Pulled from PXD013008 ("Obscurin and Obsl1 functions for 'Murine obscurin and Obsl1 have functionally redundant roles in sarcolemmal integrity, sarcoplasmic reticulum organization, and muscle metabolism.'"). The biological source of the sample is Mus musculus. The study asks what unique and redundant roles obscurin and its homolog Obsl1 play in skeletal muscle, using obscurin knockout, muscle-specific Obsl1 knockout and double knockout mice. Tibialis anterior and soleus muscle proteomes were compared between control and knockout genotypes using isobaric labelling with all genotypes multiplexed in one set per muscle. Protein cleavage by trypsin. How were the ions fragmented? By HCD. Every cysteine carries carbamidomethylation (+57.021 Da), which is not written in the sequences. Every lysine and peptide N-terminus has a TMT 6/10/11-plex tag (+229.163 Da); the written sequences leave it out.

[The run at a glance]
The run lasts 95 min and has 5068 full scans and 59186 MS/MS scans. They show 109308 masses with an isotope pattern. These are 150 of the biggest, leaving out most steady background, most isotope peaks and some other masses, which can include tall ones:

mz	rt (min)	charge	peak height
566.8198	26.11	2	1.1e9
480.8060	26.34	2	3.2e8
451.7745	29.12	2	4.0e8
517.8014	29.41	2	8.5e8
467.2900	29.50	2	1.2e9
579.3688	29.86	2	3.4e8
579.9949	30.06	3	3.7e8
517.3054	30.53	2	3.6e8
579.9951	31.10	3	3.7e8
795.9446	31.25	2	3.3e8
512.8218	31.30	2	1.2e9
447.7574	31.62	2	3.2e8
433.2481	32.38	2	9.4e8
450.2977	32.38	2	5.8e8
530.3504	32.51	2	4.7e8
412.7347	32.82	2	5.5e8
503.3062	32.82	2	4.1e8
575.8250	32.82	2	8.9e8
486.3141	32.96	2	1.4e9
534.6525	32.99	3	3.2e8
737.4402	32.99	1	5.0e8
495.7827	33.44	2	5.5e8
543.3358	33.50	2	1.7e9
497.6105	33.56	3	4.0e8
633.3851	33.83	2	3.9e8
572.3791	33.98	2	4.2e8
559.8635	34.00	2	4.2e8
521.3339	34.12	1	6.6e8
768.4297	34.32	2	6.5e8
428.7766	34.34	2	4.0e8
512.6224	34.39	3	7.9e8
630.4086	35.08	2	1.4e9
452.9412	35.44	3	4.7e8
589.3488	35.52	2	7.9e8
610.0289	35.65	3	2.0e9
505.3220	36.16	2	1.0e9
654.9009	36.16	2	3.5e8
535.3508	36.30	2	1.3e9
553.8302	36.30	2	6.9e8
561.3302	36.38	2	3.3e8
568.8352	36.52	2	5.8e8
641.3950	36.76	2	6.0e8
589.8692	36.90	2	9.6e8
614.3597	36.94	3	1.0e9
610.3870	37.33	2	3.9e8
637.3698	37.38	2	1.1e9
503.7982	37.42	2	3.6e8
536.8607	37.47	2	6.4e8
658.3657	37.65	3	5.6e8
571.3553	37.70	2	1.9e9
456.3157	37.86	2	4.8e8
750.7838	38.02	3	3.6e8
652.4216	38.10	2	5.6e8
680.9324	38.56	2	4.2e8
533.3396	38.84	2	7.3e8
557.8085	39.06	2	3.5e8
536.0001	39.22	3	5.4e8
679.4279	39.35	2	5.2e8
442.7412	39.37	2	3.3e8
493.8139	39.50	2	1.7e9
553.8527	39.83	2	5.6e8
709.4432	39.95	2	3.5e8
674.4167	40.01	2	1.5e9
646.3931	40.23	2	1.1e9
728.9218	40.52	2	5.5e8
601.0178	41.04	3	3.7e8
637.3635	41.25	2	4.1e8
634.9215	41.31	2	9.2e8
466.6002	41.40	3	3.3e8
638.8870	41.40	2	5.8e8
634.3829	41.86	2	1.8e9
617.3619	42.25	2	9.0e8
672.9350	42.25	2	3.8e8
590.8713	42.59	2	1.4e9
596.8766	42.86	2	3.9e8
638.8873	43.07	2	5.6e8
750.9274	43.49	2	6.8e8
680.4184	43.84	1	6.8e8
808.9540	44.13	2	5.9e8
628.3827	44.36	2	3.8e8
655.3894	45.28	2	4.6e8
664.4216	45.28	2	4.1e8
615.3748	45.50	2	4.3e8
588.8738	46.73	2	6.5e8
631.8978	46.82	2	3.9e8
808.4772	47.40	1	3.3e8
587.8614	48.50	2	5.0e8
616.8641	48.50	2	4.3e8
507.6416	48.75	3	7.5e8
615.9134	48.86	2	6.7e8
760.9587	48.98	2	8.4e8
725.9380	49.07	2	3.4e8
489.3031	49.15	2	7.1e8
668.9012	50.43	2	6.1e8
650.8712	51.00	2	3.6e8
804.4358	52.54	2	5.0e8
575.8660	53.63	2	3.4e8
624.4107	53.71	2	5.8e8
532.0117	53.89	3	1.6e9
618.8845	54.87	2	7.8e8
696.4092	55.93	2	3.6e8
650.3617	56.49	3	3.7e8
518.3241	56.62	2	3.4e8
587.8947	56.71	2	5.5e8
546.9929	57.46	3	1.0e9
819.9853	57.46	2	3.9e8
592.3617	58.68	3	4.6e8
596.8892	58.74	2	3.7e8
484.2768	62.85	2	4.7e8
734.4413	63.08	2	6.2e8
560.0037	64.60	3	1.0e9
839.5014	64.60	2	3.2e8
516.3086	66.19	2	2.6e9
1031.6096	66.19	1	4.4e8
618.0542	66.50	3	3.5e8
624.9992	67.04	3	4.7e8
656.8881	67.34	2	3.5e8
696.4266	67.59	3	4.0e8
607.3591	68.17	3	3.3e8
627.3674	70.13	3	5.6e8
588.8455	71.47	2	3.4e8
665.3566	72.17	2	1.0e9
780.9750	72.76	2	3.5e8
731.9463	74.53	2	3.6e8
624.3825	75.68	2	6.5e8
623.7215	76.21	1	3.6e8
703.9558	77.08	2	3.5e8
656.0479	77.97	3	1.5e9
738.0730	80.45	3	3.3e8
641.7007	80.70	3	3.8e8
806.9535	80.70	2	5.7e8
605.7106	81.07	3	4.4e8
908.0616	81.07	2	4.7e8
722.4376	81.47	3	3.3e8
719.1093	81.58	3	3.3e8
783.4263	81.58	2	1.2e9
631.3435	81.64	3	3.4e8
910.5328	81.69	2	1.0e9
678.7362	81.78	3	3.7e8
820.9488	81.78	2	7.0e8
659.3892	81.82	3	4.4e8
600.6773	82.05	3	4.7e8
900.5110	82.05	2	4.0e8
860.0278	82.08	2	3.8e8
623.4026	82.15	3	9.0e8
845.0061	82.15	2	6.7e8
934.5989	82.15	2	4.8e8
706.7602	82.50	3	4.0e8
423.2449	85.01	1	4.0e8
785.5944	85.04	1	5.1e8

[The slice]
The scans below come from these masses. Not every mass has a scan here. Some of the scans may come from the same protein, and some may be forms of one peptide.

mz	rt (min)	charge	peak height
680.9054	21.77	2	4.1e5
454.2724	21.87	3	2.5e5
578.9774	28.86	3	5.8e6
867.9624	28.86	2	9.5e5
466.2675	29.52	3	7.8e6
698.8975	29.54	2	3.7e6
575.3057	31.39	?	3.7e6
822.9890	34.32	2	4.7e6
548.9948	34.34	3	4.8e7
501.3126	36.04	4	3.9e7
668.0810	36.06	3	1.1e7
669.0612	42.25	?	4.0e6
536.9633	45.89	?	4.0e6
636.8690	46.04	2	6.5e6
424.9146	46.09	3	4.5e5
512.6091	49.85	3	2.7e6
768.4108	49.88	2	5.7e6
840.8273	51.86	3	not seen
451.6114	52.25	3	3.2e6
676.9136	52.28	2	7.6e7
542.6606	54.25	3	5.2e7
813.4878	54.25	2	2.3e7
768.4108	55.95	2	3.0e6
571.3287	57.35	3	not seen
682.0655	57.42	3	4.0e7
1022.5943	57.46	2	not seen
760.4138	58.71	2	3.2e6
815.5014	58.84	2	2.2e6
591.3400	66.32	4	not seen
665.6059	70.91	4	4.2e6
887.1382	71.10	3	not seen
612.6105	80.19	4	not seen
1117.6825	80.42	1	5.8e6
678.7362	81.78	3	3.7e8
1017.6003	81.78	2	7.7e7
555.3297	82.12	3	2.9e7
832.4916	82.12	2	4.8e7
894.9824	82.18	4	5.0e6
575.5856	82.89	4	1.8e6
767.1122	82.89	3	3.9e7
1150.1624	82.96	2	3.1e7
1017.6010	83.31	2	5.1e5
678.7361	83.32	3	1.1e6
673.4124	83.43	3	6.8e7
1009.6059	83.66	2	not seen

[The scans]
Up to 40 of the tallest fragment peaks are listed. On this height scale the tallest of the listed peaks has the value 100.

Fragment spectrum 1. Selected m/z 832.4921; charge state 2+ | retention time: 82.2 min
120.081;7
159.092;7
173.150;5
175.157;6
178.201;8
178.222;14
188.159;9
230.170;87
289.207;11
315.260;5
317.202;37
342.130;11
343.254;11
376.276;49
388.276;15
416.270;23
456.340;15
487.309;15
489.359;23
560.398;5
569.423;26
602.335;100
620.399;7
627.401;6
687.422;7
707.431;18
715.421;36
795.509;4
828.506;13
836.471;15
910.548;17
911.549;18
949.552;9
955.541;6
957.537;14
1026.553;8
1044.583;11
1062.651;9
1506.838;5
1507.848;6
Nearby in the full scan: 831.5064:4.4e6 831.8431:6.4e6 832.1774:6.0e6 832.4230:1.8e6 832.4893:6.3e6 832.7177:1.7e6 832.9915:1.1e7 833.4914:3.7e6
Candidates, best first:
1. SVADLIESMLK [firm]
Fragment assignments: [(376.276, "y1"), (489.359, "y2"), (620.399, "y3"), (707.431, "y4"), (836.471, "y5"), (949.552, "y6"), (1062.651, "y7"), (317.202, "b1"), (416.270, "b2"), (487.309, "b3"), (602.335, "b4"), (715.421, "b5"), (828.506, "b6"), (957.537, "b7"), (1044.583, "b8"), (1026.553, "b8-H2O"), (289.207, "a1"), (388.276, "a2"), (687.422, "a5"), (230.170, "whole tag")]

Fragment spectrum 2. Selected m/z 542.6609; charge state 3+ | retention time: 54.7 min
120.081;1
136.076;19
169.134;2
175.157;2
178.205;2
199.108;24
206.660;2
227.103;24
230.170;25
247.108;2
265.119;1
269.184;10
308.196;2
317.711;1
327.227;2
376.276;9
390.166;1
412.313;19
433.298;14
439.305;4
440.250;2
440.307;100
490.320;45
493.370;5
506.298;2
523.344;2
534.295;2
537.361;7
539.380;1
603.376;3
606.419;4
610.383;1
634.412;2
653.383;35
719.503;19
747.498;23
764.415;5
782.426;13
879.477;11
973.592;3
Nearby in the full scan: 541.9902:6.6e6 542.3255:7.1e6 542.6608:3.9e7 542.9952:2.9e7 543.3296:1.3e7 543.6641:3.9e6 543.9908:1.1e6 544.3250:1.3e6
Candidates, best first:
1. PLPPLPEYGGK [firm]
Fragment assignments: [(376.276, "y1"), (433.298, "y2"), (490.320, "y3"), (653.383, "y4"), (782.426, "y5"), (879.477, "y6"), (327.227, "b1"), (440.307, "b2"), (537.361, "b3"), (634.412, "b4"), (747.498, "b5"), (973.592, "b7"), (764.415, "y5-H2O"), (412.313, "a2"), (606.419, "a4"), (719.503, "a5"), (199.108, "int PE-CO"), (227.103, "int PE"), (308.196, "int LPP"), (390.166, "int PEY"), (534.295, "int PPLPE"), (136.076, "Imm-Y"), (230.170, "whole tag")]

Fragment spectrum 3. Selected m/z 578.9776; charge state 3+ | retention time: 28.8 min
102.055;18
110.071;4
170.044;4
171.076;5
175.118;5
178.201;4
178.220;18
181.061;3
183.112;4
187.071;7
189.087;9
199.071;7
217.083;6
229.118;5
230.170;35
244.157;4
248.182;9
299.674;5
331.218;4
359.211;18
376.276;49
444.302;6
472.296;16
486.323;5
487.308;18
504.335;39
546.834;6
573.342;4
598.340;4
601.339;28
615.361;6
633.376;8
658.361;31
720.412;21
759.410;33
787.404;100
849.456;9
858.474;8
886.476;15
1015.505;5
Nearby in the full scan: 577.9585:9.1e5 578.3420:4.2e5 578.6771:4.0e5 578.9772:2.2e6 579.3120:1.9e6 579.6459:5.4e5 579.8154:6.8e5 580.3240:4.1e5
Candidates, best first:
1. ELEGEVESEQK [firm]
Fragment assignments: [(376.276, "y1"), (504.335, "y2"), (633.376, "y3"), (720.412, "y4"), (849.456, "y5"), (359.211, "b1"), (472.296, "b2"), (601.339, "b3"), (658.361, "b4"), (787.404, "b5"), (886.476, "b6"), (1015.505, "b7"), (486.323, "y2-H2O"), (487.308, "y2-NH3"), (244.157, "y2-NH3++"), (615.361, "y3-H2O"), (331.218, "a1"), (444.302, "a2"), (573.342, "a3"), (759.410, "a5"), (858.474, "a6"), (187.071, "int EG"), (189.087, "int ES-CO"), (199.071, "int ES-H2O"), (217.083, "int ES"), (229.118, "int EV"), (102.055, "Imm-E"), (230.170, "whole tag")]

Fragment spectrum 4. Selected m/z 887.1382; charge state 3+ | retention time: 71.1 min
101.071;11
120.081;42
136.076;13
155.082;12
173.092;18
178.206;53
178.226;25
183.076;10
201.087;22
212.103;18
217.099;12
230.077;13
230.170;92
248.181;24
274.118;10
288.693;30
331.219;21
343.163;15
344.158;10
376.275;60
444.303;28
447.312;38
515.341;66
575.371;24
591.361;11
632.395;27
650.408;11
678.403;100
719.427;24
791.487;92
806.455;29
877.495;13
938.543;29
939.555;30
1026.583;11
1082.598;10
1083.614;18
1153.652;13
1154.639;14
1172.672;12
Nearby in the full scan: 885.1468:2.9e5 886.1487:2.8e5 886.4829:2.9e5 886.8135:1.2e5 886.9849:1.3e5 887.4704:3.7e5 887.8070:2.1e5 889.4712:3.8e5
Candidates, best first:
1. TLAYLFSGAQTAEAEASSGGAAK [firm]
Fragment assignments: [(376.275, "y1"), (447.312, "y2"), (575.371, "y4"), (632.395, "y5"), (719.427, "y6"), (806.455, "y7"), (877.495, "y8"), (331.219, "b1"), (444.303, "b2"), (515.341, "b3"), (678.403, "b4"), (791.487, "b5"), (938.543, "b6"), (1082.598, "b8"), (1153.652, "b9"), (650.408, "a4"), (155.082, "int TA-H2O"), (173.092, "int TA"), (183.076, "int AE-H2O"), (201.087, "int AE"), (344.158, "int SGAQ"), (101.071, "Imm-Q"), (120.081, "Imm-F"), (136.076, "Imm-Y"), (230.170, "whole tag")]

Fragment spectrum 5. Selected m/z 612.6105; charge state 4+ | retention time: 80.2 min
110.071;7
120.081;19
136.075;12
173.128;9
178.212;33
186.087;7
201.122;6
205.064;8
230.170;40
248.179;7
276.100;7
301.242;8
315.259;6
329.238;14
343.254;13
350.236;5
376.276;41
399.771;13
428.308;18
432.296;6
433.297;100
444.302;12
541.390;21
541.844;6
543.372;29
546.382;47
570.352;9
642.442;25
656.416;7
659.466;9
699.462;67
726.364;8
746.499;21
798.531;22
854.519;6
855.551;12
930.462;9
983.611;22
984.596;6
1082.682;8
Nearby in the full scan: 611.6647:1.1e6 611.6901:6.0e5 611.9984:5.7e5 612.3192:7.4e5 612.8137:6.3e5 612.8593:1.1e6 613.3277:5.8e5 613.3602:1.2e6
Candidates, best first:
1. ITVVGVGQVGM(+15.99)ACAISILGK [firm]
Fragment assignments: [(376.276, "y1"), (433.297, "y2"), (546.382, "y3"), (659.466, "y4"), (746.499, "y5"), (343.254, "b1"), (444.302, "b2"), (543.372, "b3"), (642.442, "b4"), (699.462, "b5"), (798.531, "b6"), (855.551, "b7"), (983.611, "b8"), (1082.682, "b9"), (315.259, "a1"), (173.128, "int TV-CO"), (186.087, "int GQ"), (201.122, "int TV"), (205.064, "int GM(+15.99)"), (276.100, "int GM(+15.99)A"), (230.170, "whole tag")]

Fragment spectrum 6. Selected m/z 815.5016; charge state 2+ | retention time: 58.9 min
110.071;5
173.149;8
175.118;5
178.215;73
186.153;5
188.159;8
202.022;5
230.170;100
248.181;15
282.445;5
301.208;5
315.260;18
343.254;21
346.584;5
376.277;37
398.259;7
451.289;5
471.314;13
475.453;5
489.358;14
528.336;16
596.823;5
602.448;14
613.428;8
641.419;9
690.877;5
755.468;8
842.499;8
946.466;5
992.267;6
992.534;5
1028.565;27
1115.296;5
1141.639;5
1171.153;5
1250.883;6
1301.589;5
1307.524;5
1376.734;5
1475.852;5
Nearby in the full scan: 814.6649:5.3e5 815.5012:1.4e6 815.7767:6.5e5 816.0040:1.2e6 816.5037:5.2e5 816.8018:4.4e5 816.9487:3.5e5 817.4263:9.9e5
Candidates, best first:
1. LQGLNSADLLK [firm]
Fragment assignments: [(376.277, "y1"), (489.358, "y2"), (602.448, "y3"), (343.254, "b1"), (471.314, "b2"), (528.336, "b3"), (641.419, "b4"), (755.468, "b5"), (842.499, "b6"), (1028.565, "b8"), (1141.639, "b9"), (315.260, "a1"), (613.428, "a4"), (230.170, "whole tag")]

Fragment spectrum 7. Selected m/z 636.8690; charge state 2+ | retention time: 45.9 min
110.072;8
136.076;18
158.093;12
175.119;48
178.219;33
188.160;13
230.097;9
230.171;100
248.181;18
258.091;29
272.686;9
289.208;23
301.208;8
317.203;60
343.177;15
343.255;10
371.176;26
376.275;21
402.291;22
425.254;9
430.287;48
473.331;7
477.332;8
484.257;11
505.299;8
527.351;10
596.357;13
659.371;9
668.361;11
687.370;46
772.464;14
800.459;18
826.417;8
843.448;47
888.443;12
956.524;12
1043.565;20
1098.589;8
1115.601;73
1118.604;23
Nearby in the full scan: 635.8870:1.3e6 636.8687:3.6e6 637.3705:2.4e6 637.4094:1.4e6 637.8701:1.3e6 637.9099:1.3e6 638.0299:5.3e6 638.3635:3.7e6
Candidates, best first:
1. SLPCILNAR [firm]
Fragment assignments: [(175.119, "y1"), (843.448, "y7"), (317.203, "b1"), (430.287, "b2"), (687.370, "b4"), (800.459, "b5"), (158.093, "y1-NH3"), (343.177, "y3-NH3"), (826.417, "y7-NH3"), (289.208, "a1"), (402.291, "a2"), (659.371, "a4"), (772.464, "a5"), (371.176, "int LPC"), (484.257, "int LPCI"), (230.171, "whole tag")]

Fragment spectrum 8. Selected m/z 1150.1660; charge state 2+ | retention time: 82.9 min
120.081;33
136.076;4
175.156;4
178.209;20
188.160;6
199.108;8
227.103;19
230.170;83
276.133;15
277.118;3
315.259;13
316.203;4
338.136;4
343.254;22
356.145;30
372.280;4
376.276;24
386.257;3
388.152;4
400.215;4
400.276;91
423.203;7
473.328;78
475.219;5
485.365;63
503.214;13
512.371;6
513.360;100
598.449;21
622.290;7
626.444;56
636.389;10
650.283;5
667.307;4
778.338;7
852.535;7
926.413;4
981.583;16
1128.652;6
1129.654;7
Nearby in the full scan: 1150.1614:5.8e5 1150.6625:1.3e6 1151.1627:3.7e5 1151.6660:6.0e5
Candidates, best first:
1. LGLIPEEFFQFLYPK [firm]
Fragment assignments: [(376.276, "y1"), (473.328, "y2"), (636.389, "y3"), (343.254, "b1"), (400.276, "b2"), (513.360, "b3"), (626.444, "b4"), (852.535, "b6"), (981.583, "b7"), (1128.652, "b8"), (315.259, "a1"), (372.280, "a2"), (485.365, "a3"), (598.449, "a4"), (199.108, "int PE-CO"), (227.103, "int PE"), (276.133, "int FQ"), (277.118, "int EF"), (338.136, "int PEE-H2O"), (356.145, "int PEE"), (423.203, "int FFQ"), (503.214, "int PEEF"), (650.283, "int PEEFF"), (778.338, "int PEEFFQ"), (120.081, "Imm-F"), (136.076, "Imm-Y"), (230.170, "whole tag"), (1129.654, "b8 iso1")]

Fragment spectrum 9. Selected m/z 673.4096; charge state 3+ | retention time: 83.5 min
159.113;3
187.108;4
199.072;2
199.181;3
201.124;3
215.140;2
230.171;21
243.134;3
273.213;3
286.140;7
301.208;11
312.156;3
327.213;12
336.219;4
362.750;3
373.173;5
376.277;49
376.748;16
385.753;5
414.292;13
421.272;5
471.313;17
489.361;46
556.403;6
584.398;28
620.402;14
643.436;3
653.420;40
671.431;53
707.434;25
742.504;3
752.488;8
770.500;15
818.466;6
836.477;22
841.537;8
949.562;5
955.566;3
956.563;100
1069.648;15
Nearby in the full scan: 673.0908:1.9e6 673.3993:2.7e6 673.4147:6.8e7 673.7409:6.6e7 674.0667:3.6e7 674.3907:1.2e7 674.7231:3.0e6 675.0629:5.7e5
Compared with scan 1, this peptide measures about 354.24 Da heavier. The peaks in common include that scan's y1, y2, y3, y4, y5 and y6. Shifted by that mass: that scan's b1 to 671.431 (b5 here), b2 to 770.500 (b6 here), b3 to 841.537 (b7 here), b4 to 956.563 (b8 here), b5 to 1069.648 (b9 here).
Candidates, best first:
1. AIGLSVADLIESMLK [good]
Fragment assignments: [(376.277, "y1"), (489.361, "y2"), (620.402, "y3"), (707.434, "y4"), (836.477, "y5"), (949.562, "y6"), (301.208, "b1"), (414.292, "b2"), (471.313, "b3"), (584.398, "b4"), (671.431, "b5"), (770.500, "b6"), (841.537, "b7"), (956.563, "b8"), (1069.648, "b9"), (818.466, "y5-H2O"), (653.420, "b5-H2O"), (752.488, "b6-H2O"), (273.213, "a1"), (556.403, "a4"), (643.436, "a5"), (742.504, "a6"), (159.113, "int SV-CO"), (187.108, "int SV"), (201.124, "int LS"), (215.140, "int IE-CO"), (243.134, "int IE"), (286.140, "int VAD"), (373.173, "int SVAD"), (230.171, "whole tag")]

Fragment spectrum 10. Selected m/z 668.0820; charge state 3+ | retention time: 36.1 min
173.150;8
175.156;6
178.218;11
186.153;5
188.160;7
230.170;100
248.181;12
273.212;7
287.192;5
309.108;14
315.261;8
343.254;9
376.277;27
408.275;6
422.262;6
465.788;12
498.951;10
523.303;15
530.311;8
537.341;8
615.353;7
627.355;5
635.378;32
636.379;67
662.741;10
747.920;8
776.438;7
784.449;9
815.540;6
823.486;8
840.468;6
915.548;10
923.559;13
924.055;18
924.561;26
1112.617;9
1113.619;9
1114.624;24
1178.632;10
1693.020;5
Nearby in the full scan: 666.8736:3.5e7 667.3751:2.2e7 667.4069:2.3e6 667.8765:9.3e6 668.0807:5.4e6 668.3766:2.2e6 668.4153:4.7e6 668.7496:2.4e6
Candidates, best first:
1. LKDDEVAQLRK [good]
Fragment assignments: [(376.277, "y1"), (343.254, "b1"), (815.540, "b3"), (408.275, "b3++"), (465.788, "b4++"), (530.311, "b5++"), (615.353, "b7++"), (315.261, "a1"), (230.170, "whole tag")]

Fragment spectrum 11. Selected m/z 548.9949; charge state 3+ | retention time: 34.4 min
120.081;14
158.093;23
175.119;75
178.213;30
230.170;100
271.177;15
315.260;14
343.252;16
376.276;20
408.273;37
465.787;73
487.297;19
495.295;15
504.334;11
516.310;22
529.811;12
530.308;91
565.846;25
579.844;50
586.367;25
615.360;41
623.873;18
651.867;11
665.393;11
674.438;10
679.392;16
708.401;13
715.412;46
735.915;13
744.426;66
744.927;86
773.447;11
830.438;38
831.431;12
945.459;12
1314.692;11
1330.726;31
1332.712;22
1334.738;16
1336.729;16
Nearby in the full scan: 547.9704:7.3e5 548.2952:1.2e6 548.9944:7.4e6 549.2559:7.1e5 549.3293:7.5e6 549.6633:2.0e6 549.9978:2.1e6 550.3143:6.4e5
Relative to scan 10, this peptide measures about 357.26 Da lighter. Shared peaks include scan 10's b1, b3++, b4++, b5++ and b7++.
Candidates, best first:
1. LKDDEVAQLR [firm]
Fragment assignments: [(175.119, "y1"), (487.297, "y4"), (586.367, "y5"), (715.412, "y6"), (830.438, "y7"), (945.459, "y8"), (651.867, "y9++"), (343.252, "b1"), (408.273, "b3++"), (465.787, "b4++"), (530.308, "b5++"), (579.844, "b6++"), (615.360, "b7++"), (679.392, "b8++"), (158.093, "y1-NH3"), (271.177, "y2-NH3"), (315.260, "a1"), (230.170, "whole tag")]

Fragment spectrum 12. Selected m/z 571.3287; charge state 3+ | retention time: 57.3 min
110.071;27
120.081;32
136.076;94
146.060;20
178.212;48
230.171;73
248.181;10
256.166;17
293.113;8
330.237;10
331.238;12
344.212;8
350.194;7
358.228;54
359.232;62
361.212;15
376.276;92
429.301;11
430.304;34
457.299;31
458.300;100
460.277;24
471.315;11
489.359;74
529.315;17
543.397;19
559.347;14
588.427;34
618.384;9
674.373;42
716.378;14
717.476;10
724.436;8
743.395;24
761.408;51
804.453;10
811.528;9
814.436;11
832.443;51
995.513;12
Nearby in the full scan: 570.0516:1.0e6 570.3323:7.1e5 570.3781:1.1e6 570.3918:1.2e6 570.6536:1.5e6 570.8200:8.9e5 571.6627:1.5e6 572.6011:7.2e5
Candidates, best first:
1. MVVDSAYEVIK [firm]
Fragment assignments: [(376.276, "y1"), (489.359, "y2"), (588.427, "y3"), (717.476, "y4"), (361.212, "b1"), (460.277, "b2"), (559.347, "b3"), (674.373, "b4"), (761.408, "b5"), (832.443, "b6"), (995.513, "b7"), (743.395, "b5-H2O"), (814.436, "b6-H2O"), (804.453, "a6"), (293.113, "int YE"), (136.076, "Imm-Y"), (230.171, "whole tag")]

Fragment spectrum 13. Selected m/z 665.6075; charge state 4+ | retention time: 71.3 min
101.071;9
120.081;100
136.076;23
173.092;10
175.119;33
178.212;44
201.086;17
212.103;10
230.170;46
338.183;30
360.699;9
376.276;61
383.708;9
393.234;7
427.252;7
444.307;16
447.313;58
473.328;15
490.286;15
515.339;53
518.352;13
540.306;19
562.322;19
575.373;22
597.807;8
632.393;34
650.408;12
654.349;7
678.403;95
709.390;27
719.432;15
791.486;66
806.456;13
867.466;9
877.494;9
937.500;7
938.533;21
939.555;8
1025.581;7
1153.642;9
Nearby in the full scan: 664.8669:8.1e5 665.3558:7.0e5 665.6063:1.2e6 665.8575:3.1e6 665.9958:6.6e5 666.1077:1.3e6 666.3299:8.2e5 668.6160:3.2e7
The same neutral mass as scan 4, in a different charge state and at about the same time. Shared peaks include scan 4's b9, y1, y2, y4, y5, y6, y7 and y8.
Candidates, best first:
1. TLAYLFSGAQTAEAEASSGGAAK [firm]
Fragment assignments: [(376.276, "y1"), (447.313, "y2"), (518.352, "y3"), (575.373, "y4"), (632.393, "y5"), (719.432, "y6"), (806.456, "y7"), (877.494, "y8"), (444.307, "b2"), (515.339, "b3"), (678.403, "b4"), (791.486, "b5"), (1025.581, "b7"), (1153.642, "b9"), (650.408, "a4"), (173.092, "int TA"), (201.086, "int AE"), (101.071, "Imm-Q"), (120.081, "Imm-F"), (136.076, "Imm-Y"), (230.170, "whole tag")]

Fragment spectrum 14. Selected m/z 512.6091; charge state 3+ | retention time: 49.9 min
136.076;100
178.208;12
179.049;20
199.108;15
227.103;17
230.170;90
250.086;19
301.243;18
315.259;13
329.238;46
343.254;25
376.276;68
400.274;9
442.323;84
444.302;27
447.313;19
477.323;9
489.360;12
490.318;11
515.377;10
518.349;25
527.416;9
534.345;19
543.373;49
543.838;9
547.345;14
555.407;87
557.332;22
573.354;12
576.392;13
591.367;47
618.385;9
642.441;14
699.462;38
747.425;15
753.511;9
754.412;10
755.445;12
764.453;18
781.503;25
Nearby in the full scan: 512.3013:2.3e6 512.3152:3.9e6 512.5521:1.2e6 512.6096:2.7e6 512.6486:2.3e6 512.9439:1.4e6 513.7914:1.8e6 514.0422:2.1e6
Compared with scan 5, the neutral mass is about 911.61 Da lighter. Shared peaks include that scan's b1, b2, b3, b4 and b5.
Candidates, best first:
1. ITVVGVGQVGM(+15.99)AC [firm]
Fragment assignments: [(179.049, "y1"), (250.086, "y2"), (343.254, "b1"), (444.302, "b2"), (543.373, "b3"), (642.441, "b4"), (699.462, "b5"), (315.259, "a1"), (515.377, "a3"), (230.170, "whole tag")]

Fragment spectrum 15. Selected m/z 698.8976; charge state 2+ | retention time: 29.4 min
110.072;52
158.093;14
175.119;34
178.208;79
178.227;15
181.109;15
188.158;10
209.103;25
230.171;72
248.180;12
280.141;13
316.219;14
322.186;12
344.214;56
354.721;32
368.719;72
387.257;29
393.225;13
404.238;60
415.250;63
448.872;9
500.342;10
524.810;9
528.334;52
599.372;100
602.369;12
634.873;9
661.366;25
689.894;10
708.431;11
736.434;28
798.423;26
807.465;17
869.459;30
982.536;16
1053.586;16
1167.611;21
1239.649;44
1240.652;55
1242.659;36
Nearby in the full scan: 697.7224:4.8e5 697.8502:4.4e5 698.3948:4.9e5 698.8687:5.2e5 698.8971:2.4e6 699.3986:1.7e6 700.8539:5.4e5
Candidates, best first:
1. NALAHALQSSR [firm]
Fragment assignments: [(175.119, "y1"), (661.366, "y6"), (798.423, "y7"), (869.459, "y8"), (982.536, "y9"), (1053.586, "y10"), (344.214, "b1"), (415.250, "b2"), (528.334, "b3"), (599.372, "b4"), (736.434, "b5"), (368.719, "b5++"), (807.465, "b6"), (404.238, "b6++"), (524.810, "b8++"), (158.093, "y1-NH3"), (322.186, "y6-H2O++"), (316.219, "a1"), (387.257, "a2"), (500.342, "a3"), (689.894, "precursor-H2O++"), (181.109, "int AH-CO"), (209.103, "int AH"), (280.141, "int AHA"), (393.225, "int ALAH"), (110.072, "Imm-H"), (230.171, "whole tag")]

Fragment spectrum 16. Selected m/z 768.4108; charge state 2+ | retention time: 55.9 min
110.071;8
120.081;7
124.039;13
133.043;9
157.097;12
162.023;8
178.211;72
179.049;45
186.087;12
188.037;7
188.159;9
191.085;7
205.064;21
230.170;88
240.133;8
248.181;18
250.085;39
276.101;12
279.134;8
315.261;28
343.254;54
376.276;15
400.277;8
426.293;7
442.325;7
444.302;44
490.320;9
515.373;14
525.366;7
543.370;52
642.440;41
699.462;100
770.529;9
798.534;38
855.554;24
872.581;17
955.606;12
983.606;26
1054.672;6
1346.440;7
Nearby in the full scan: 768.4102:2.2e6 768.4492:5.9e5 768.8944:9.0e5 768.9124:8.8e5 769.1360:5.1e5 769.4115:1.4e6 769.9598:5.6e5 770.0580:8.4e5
Same neutral mass as scan 14, at another charge, but 6 min later. The peaks in common include scan 14's b1, b2, b3, b4, b5, y1 and y2.
Candidates, best first:
1. ITVVGVGQVGM(+15.99)AC [firm]
Fragment assignments: [(179.049, "y1"), (250.085, "y2"), (343.254, "b1"), (444.302, "b2"), (543.370, "b3"), (642.440, "b4"), (699.462, "b5"), (798.534, "b6"), (855.554, "b7"), (983.606, "b8"), (426.293, "b2-H2O"), (525.366, "b3-H2O"), (315.261, "a1"), (515.373, "a3"), (770.529, "a6"), (157.097, "int VG"), (186.087, "int GQ"), (205.064, "int GM(+15.99)"), (276.101, "int GM(+15.99)A"), (133.043, "Imm-C(cam)"), (230.170, "whole tag")]

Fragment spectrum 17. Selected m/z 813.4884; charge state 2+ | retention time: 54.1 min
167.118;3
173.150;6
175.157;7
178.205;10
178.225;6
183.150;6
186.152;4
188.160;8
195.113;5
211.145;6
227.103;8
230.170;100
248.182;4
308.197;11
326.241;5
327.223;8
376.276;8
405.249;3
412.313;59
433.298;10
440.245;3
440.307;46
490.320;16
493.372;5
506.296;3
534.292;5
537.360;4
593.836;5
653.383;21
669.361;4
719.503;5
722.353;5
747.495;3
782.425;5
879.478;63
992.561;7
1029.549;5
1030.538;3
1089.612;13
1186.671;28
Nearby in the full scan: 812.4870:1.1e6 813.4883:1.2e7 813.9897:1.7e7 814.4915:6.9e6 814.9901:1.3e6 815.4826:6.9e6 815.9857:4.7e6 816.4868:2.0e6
The same neutral mass as scan 2, in a different charge state. The peaks in common include that scan's b3, b5, y1, y2, y3, y4, y5 and y6.
Candidates, best first:
1. PLPPLPEYGGK [firm]
Fragment assignments: [(376.276, "y1"), (433.298, "y2"), (490.320, "y3"), (653.383, "y4"), (782.425, "y5"), (879.478, "y6"), (440.245, "y6++"), (992.561, "y7"), (1089.612, "y8"), (1186.671, "y9"), (593.836, "y9++"), (327.223, "b1"), (440.307, "b2"), (537.360, "b3"), (747.495, "b5"), (412.313, "a2"), (719.503, "a5"), (167.118, "int PP-CO"), (183.150, "int LP-CO"), (195.113, "int PP"), (211.145, "int LP"), (227.103, "int PE"), (308.197, "int LPP"), (405.249, "int PPLP"), (534.292, "int PPLPE"), (230.170, "whole tag")]

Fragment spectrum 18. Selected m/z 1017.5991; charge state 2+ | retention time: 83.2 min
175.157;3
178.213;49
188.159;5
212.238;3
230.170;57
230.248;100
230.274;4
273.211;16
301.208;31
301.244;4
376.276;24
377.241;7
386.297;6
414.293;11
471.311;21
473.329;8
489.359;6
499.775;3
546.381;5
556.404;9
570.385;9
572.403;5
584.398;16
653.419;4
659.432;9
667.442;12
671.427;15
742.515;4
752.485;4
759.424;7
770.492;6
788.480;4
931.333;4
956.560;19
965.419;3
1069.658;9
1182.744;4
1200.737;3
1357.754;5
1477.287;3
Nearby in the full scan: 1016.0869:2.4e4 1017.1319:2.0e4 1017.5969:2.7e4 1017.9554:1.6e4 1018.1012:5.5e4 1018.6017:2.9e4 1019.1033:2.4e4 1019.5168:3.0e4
Against scan 9, the neutral mass is about 15.98 Da heavier. The peaks in common include scan 9's b3, b4, b5, b6, b8, b9, y1 and y2.
Candidates, best first:
1. AIGLSVADLIESM(+15.99)LK [firm]
Fragment assignments: [(376.276, "y1"), (489.359, "y2"), (301.208, "b1"), (414.293, "b2"), (471.311, "b3"), (584.398, "b4"), (671.427, "b5"), (770.492, "b6"), (956.560, "b8"), (1069.658, "b9"), (1182.744, "b10"), (659.432, "y4-CH4SO"), (653.419, "b5-H2O"), (752.485, "b6-H2O"), (273.211, "a1"), (386.297, "a2"), (556.404, "a4"), (230.170, "whole tag")]

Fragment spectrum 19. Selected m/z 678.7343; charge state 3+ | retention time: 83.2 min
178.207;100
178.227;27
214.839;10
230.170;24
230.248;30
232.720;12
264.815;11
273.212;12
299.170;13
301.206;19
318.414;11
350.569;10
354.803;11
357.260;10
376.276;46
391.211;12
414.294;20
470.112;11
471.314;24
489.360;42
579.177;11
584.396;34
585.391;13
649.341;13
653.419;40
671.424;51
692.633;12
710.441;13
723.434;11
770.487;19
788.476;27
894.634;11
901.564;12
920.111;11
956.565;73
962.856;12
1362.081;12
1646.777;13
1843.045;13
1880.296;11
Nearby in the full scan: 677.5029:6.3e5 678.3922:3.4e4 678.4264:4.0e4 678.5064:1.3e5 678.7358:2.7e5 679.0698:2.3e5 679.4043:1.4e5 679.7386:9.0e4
The same neutral mass as scan 18, at another charge and at about the same time. Shared peaks include scan 18's b2, b3, b4, b5, b6, b8, y1 and y2.
Candidates, best first:
1. AIGLSVADLIESM(+15.99)LK [firm]
Fragment assignments: [(376.276, "y1"), (489.360, "y2"), (723.434, "y4"), (301.206, "b1"), (414.294, "b2"), (471.314, "b3"), (584.396, "b4"), (671.424, "b5"), (770.487, "b6"), (956.565, "b8"), (788.476, "y5-CH4SO"), (653.419, "b5-H2O"), (273.212, "a1"), (230.170, "whole tag")]

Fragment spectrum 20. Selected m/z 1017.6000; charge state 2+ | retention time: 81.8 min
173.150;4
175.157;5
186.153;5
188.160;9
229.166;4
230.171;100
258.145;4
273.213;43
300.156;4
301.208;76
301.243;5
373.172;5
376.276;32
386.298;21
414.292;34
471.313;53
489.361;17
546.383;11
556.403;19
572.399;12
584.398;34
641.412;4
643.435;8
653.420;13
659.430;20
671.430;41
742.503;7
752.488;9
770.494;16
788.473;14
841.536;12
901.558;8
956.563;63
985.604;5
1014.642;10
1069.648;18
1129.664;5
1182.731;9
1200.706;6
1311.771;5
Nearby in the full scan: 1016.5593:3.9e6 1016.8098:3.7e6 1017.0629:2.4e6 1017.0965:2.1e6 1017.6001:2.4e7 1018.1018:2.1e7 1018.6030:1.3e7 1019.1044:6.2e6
Same precursor as scan 18. Shared peaks include that scan's b4, b5, b6, b8, b9, b10, y1 and y2.
Candidates, best first:
1. AIGLSVADLIESM(+15.99)LK [firm]
Fragment assignments: [(376.276, "y1"), (489.361, "y2"), (301.208, "b1"), (414.292, "b2"), (471.313, "b3"), (584.398, "b4"), (671.430, "b5"), (770.494, "b6"), (841.536, "b7"), (956.563, "b8"), (1069.648, "b9"), (1182.731, "b10"), (1311.771, "b11"), (572.399, "y3-CH4SO"), (659.430, "y4-CH4SO"), (788.473, "y5-CH4SO"), (901.558, "y6-CH4SO"), (1014.642, "y7-CH4SO"), (1129.664, "y8-CH4SO"), (1200.706, "y9-CH4SO"), (653.420, "b5-H2O"), (752.488, "b6-H2O"), (273.213, "a1"), (386.298, "a2"), (556.403, "a4"), (643.435, "a5"), (742.503, "a6"), (985.604, "precursor-CH4SO++"), (258.145, "int GLS"), (300.156, "int ADL"), (373.172, "int SVAD"), (230.171, "whole tag")]

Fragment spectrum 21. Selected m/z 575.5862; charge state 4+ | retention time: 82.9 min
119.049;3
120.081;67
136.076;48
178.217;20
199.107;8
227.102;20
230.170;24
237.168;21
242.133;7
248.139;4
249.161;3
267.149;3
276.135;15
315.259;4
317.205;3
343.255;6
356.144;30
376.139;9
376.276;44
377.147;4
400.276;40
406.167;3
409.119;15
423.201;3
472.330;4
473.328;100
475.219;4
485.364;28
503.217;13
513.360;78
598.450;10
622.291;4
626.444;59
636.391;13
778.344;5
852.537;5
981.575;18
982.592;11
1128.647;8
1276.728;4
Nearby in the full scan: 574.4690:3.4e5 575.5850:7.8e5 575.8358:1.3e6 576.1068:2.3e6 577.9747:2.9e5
Same neutral mass as scan 8, in a different charge state and at about the same time. Recurring here: scan 8's b3, b4, b6, b7, b8, y1, y2 and y3.
Candidates, best first:
1. LGLIPEEFFQFLYPK [firm]
Fragment assignments: [(376.276, "y1"), (473.328, "y2"), (237.168, "y2++"), (636.391, "y3"), (343.255, "b1"), (400.276, "b2"), (513.360, "b3"), (626.444, "b4"), (852.537, "b6"), (981.575, "b7"), (1128.647, "b8"), (315.259, "a1"), (485.364, "a3"), (598.450, "a4"), (199.107, "int PE-CO"), (227.102, "int PE"), (248.139, "int FQ-CO"), (276.135, "int FQ"), (356.144, "int PEE"), (423.201, "int FFQ"), (503.217, "int PEEF"), (778.344, "int PEEFFQ"), (120.081, "Imm-F"), (136.076, "Imm-Y"), (230.170, "whole tag")]

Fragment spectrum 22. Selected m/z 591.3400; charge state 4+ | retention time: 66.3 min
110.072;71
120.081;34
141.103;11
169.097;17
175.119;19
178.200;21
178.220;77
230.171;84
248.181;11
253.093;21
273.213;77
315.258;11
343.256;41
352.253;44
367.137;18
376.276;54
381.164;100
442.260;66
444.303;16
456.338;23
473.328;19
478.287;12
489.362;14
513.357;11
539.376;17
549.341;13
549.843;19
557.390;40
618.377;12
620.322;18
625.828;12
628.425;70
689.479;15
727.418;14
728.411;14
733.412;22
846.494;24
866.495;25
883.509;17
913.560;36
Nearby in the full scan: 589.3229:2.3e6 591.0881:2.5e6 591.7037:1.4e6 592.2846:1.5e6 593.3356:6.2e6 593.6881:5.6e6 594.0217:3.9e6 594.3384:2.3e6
Candidates, best first: unknown
Several fragments fit a peptide of similar m/z: LITAIGDVVNHDPAVGDRLR/4 at m/z 590.84, with y1 175.119, y3 444.303, b2 456.338, b3 557.390, b4 628.425, y8 883.509, b7 913.560

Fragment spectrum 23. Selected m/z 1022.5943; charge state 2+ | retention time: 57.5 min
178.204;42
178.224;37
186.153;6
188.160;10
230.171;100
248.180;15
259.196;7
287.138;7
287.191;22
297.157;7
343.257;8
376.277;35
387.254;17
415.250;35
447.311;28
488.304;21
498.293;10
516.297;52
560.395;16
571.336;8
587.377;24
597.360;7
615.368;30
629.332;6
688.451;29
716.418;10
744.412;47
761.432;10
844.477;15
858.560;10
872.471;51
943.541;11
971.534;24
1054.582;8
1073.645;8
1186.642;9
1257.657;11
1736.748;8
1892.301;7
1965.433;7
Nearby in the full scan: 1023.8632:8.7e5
Candidates, best first:
1. GQTVEQVTNAVGALAK [firm]
Fragment assignments: [(376.277, "y1"), (447.311, "y2"), (560.395, "y3"), (688.451, "y5"), (858.560, "y7"), (1073.645, "y9"), (287.191, "b1"), (415.250, "b2"), (516.297, "b3"), (615.368, "b4"), (744.412, "b5"), (872.471, "b6"), (971.534, "b7"), (1186.642, "b9"), (1257.657, "b10"), (498.293, "b3-H2O"), (597.360, "b4-H2O"), (1054.582, "b8-H2O"), (259.196, "a1"), (387.254, "a2"), (488.304, "a3"), (844.477, "a6"), (943.541, "a7"), (230.171, "whole tag")]

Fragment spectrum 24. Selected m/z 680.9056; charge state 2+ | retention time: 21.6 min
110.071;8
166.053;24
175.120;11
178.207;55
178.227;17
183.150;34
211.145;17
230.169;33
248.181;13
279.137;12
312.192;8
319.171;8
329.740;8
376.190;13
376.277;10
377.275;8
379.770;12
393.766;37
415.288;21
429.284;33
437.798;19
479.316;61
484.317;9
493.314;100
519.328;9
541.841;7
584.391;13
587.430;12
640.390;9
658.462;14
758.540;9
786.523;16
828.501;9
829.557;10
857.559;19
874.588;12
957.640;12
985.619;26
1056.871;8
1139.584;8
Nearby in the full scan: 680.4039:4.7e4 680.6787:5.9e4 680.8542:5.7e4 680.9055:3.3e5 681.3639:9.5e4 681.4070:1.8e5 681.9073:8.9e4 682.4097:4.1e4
Candidates, best first:
1. KAQAQPIM(+15.99) [firm]
Fragment assignments: [(166.053, "y1"), (279.137, "y2"), (376.190, "y3"), (587.430, "b1"), (658.462, "b2"), (786.523, "b3"), (857.559, "b4"), (429.284, "b4++"), (985.619, "b5"), (493.314, "b5++"), (541.841, "b6++"), (312.192, "y3-CH4SO"), (230.169, "whole tag")]

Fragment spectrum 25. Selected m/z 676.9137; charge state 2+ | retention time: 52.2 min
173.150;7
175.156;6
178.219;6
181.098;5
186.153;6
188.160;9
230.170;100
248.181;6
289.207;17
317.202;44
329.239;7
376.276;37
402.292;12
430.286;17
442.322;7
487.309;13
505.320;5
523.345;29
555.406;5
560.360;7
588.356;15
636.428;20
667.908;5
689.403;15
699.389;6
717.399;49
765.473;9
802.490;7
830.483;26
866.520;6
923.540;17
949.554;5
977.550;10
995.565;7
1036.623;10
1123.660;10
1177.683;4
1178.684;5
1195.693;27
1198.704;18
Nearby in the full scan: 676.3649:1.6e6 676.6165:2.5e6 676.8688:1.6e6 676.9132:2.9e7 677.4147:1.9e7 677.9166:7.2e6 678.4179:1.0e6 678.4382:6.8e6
Candidates, best first:
1. SLGTELFK [firm]
Fragment assignments: [(376.276, "y1"), (523.345, "y2"), (636.428, "y3"), (765.473, "y4"), (866.520, "y5"), (923.540, "y6"), (1036.623, "y7"), (317.202, "b1"), (430.286, "b2"), (487.309, "b3"), (588.356, "b4"), (717.399, "b5"), (830.483, "b6"), (977.550, "b7"), (699.389, "b5-H2O"), (289.207, "a1"), (402.292, "a2"), (560.360, "a4"), (689.403, "a5"), (802.490, "a6"), (949.554, "a7"), (667.908, "precursor-H2O++"), (230.170, "whole tag")]

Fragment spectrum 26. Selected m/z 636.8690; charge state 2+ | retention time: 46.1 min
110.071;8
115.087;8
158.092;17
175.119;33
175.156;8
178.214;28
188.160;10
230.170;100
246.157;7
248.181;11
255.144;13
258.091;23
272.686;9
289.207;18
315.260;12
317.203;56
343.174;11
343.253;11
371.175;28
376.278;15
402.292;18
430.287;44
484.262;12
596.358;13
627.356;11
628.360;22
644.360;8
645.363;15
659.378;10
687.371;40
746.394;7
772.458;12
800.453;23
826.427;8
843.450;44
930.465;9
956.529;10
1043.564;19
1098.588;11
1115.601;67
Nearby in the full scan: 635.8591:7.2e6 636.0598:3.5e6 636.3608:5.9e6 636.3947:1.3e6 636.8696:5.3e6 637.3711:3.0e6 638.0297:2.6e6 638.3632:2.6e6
The same precursor as scan 7 and at about the same time. The peaks in common include scan 7's b1, b2, b4, b5, y1 and y7.
Candidates, best first:
1. SLPCILNAR [firm]
Fragment assignments: [(175.119, "y1"), (246.157, "y2"), (746.394, "y6"), (843.450, "y7"), (956.529, "y8"), (317.203, "b1"), (430.287, "b2"), (687.371, "b4"), (800.453, "b5"), (158.092, "y1-NH3"), (343.174, "y3-NH3"), (826.427, "y7-NH3"), (289.207, "a1"), (402.292, "a2"), (659.378, "a4"), (772.458, "a5"), (628.360, "precursor-NH3++"), (258.091, "int PC"), (371.175, "int LPC"), (484.262, "int LPCI"), (230.170, "whole tag")]

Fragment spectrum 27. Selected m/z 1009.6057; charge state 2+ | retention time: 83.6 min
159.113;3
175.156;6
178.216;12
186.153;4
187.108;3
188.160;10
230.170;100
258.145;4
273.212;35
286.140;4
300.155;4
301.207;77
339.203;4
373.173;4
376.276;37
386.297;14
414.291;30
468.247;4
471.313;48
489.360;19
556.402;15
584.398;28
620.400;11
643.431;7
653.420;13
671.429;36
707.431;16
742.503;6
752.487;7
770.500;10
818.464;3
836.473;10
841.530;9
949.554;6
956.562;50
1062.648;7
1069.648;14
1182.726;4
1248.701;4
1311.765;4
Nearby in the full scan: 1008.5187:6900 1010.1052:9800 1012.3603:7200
Same neutral mass as scan 9, in a different charge state and at about the same time. Shared peaks include scan 9's b8, b9, y1, y2, y3, y4, y5 and y6.
Candidates, best first:
1. AIGLSVADLIESMLK [firm]
Fragment assignments: [(376.276, "y1"), (489.360, "y2"), (620.400, "y3"), (707.431, "y4"), (836.473, "y5"), (949.554, "y6"), (1062.648, "y7"), (1248.701, "y9"), (301.207, "b1"), (414.291, "b2"), (471.313, "b3"), (584.398, "b4"), (671.429, "b5"), (770.500, "b6"), (841.530, "b7"), (956.562, "b8"), (1069.648, "b9"), (1182.726, "b10"), (1311.765, "b11"), (818.464, "y5-H2O"), (653.420, "b5-H2O"), (752.487, "b6-H2O"), (273.212, "a1"), (386.297, "a2"), (556.402, "a4"), (643.431, "a5"), (742.503, "a6"), (159.113, "int SV-CO"), (187.108, "int SV"), (258.145, "int GLS"), (286.140, "int VAD"), (300.155, "int ADL"), (373.173, "int SVAD"), (230.170, "whole tag")]

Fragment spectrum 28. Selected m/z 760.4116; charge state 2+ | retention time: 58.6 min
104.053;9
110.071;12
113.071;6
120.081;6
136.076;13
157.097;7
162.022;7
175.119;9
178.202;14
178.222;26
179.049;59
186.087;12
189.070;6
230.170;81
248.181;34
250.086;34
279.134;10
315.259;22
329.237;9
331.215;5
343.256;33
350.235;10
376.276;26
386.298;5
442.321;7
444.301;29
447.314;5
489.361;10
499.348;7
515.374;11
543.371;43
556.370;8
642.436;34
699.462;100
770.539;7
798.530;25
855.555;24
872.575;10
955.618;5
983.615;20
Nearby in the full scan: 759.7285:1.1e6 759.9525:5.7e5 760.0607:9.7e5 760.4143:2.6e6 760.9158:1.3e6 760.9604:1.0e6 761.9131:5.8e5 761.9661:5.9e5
Against scan 14, this peptide measures about 16.00 Da lighter. The peaks in common include that scan's b1, b2, b3, b4, b5, y1 and y2.
Candidates, best first:
1. ITVVGVGQVGMAC [firm]
Fragment assignments: [(179.049, "y1"), (250.086, "y2"), (343.256, "b1"), (444.301, "b2"), (543.371, "b3"), (642.436, "b4"), (699.462, "b5"), (798.530, "b6"), (855.555, "b7"), (983.615, "b8"), (315.259, "a1"), (515.374, "a3"), (770.539, "a6"), (955.618, "a8"), (157.097, "int VG"), (186.087, "int GQ"), (189.070, "int GM"), (104.053, "Imm-M"), (230.170, "whole tag")]

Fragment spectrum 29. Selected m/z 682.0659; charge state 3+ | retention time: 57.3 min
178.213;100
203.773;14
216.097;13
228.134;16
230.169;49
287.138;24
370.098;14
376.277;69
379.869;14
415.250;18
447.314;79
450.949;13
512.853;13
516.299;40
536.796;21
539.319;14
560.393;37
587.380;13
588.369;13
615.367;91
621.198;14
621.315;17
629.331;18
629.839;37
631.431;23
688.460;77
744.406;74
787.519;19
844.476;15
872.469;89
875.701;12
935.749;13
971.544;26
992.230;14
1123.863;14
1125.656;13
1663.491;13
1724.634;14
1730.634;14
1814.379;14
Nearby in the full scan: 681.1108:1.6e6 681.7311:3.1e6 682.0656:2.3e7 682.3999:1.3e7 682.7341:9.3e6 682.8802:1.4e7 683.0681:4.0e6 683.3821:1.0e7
The same neutral mass as scan 23, at another charge and at about the same time. Shared peaks include that scan's b4, b5, b6, b7, y1, y2, y3 and y5.
Candidates, best first:
1. GQTVEQVTNAVGALAK [firm]
Fragment assignments: [(376.277, "y1"), (447.314, "y2"), (560.393, "y3"), (631.431, "y4"), (688.460, "y5"), (787.519, "y6"), (415.250, "b2"), (516.299, "b3"), (615.367, "b4"), (744.406, "b5"), (872.469, "b6"), (971.544, "b7"), (844.476, "a6"), (216.097, "int TN"), (228.134, "int QV"), (230.169, "whole tag")]

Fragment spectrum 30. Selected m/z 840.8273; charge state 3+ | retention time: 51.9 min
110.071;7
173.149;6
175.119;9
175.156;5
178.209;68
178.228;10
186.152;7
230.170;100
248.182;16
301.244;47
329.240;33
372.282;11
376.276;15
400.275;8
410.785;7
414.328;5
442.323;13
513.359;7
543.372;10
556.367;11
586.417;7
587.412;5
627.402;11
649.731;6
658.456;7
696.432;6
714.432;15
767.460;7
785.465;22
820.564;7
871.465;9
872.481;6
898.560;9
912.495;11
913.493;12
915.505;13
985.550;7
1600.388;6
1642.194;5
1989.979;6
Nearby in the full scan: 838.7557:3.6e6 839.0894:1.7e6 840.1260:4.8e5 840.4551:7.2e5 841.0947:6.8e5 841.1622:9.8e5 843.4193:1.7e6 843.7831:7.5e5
Candidates, best first:
1. VLNASAIPEGQYIDSKK [firm]
Fragment assignments: [(376.276, "y1"), (820.564, "y3"), (410.785, "y3++"), (329.240, "b1"), (442.323, "b2"), (556.367, "b3"), (627.402, "b4"), (714.432, "b5"), (785.465, "b6"), (898.560, "b7"), (696.432, "b5-H2O"), (767.460, "b6-H2O"), (301.244, "a1"), (414.328, "a2"), (230.170, "whole tag")]

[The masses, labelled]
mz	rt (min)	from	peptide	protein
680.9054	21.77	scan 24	KAQAQPIM(+15.99)	Atp5pb
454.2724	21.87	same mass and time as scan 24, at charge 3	KAQAQPIM(+15.99)	Atp5pb
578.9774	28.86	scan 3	ELEGEVESEQK	Myh2
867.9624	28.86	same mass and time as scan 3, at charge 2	ELEGEVESEQK	Myh2
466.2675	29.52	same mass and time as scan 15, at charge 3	NALAHALQSSR	Myh2 (or a close relative)
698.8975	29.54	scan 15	NALAHALQSSR	Myh2 (or a close relative)
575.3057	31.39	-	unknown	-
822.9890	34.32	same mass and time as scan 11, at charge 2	LKDDEVAQLR	Ldhb
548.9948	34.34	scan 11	LKDDEVAQLR	Ldhb
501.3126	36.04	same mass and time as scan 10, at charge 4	LKDDEVAQLRK	Ldhb
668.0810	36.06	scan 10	LKDDEVAQLRK	Ldhb
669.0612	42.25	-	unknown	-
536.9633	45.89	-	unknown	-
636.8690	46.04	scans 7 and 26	SLPCILNAR	Ldhb
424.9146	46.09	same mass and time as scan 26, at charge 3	SLPCILNAR	Ldhb
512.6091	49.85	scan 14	ITVVGVGQVGM(+15.99)AC	Ldhb
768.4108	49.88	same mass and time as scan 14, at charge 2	ITVVGVGQVGM(+15.99)AC	Ldhb
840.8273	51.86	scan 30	VLNASAIPEGQYIDSKK	Myh2
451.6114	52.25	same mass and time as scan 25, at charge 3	SLGTELFK	Myh2
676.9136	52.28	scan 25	SLGTELFK	Myh2
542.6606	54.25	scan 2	PLPPLPEYGGK	Atp5pb
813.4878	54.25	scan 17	PLPPLPEYGGK	Atp5pb
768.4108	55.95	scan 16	ITVVGVGQVGM(+15.99)AC	Ldhb
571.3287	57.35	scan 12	MVVDSAYEVIK	Ldhb
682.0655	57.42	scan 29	GQTVEQVTNAVGALAK	Myh2
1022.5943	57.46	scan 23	GQTVEQVTNAVGALAK	Myh2
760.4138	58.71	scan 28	ITVVGVGQVGMAC	Ldhb
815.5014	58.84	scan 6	LQGLNSADLLK	Myh2
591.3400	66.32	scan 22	unknown	-
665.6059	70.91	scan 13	TLAYLFSGAQTAEAEASSGGAAK	Myh2
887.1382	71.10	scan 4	TLAYLFSGAQTAEAEASSGGAAK	Myh2
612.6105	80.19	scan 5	ITVVGVGQVGM(+15.99)ACAISILGK	Ldhb
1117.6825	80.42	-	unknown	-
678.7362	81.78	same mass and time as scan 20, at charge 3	AIGLSVADLIESM(+15.99)LK	Ldhb
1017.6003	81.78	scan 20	AIGLSVADLIESM(+15.99)LK	Ldhb
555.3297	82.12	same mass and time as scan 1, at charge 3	SVADLIESMLK	Ldhb
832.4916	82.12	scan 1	SVADLIESMLK	Ldhb
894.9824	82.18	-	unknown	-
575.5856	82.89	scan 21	LGLIPEEFFQFLYPK	Atp5pb
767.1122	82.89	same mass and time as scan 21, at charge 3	LGLIPEEFFQFLYPK	Atp5pb
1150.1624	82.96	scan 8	LGLIPEEFFQFLYPK	Atp5pb
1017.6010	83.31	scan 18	AIGLSVADLIESM(+15.99)LK	Ldhb
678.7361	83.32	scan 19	AIGLSVADLIESM(+15.99)LK	Ldhb
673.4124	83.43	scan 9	AIGLSVADLIESMLK	Ldhb
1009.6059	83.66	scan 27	AIGLSVADLIESMLK	Ldhb

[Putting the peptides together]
- Scans 1, 5, 7, 9, 10, 11, 12, 14, 16, 18, 19, 20, 26, 27 and 28: 8 peptides of L-lactate dehydrogenase B chain (Ldhb, P16125). These scans cover residues 24-43, 234-244, 252-266, 291-299 and 309-319 of its 334 residues.
- Scans 2, 8, 17, 21 and 24: 3 peptides of ATP synthase peripheral stalk subunit b, mitochondrial (Atp5pb, Q9CQQ7). These scans cover residues 43-53, 56-70 and 249-256 of its 256 residues.
- Scans 3, 4, 6, 13, 15, 23, 25, 29 and 30: 7 peptides of Myosin-2 (Myh2, G3UW82). These scans cover residues 390-400, 417-432, 619-641, 731-747, 1334-1344, 1483-1490 and 1828-1838 of its 1942 residues. 1 of the peptides could also come from a close relative.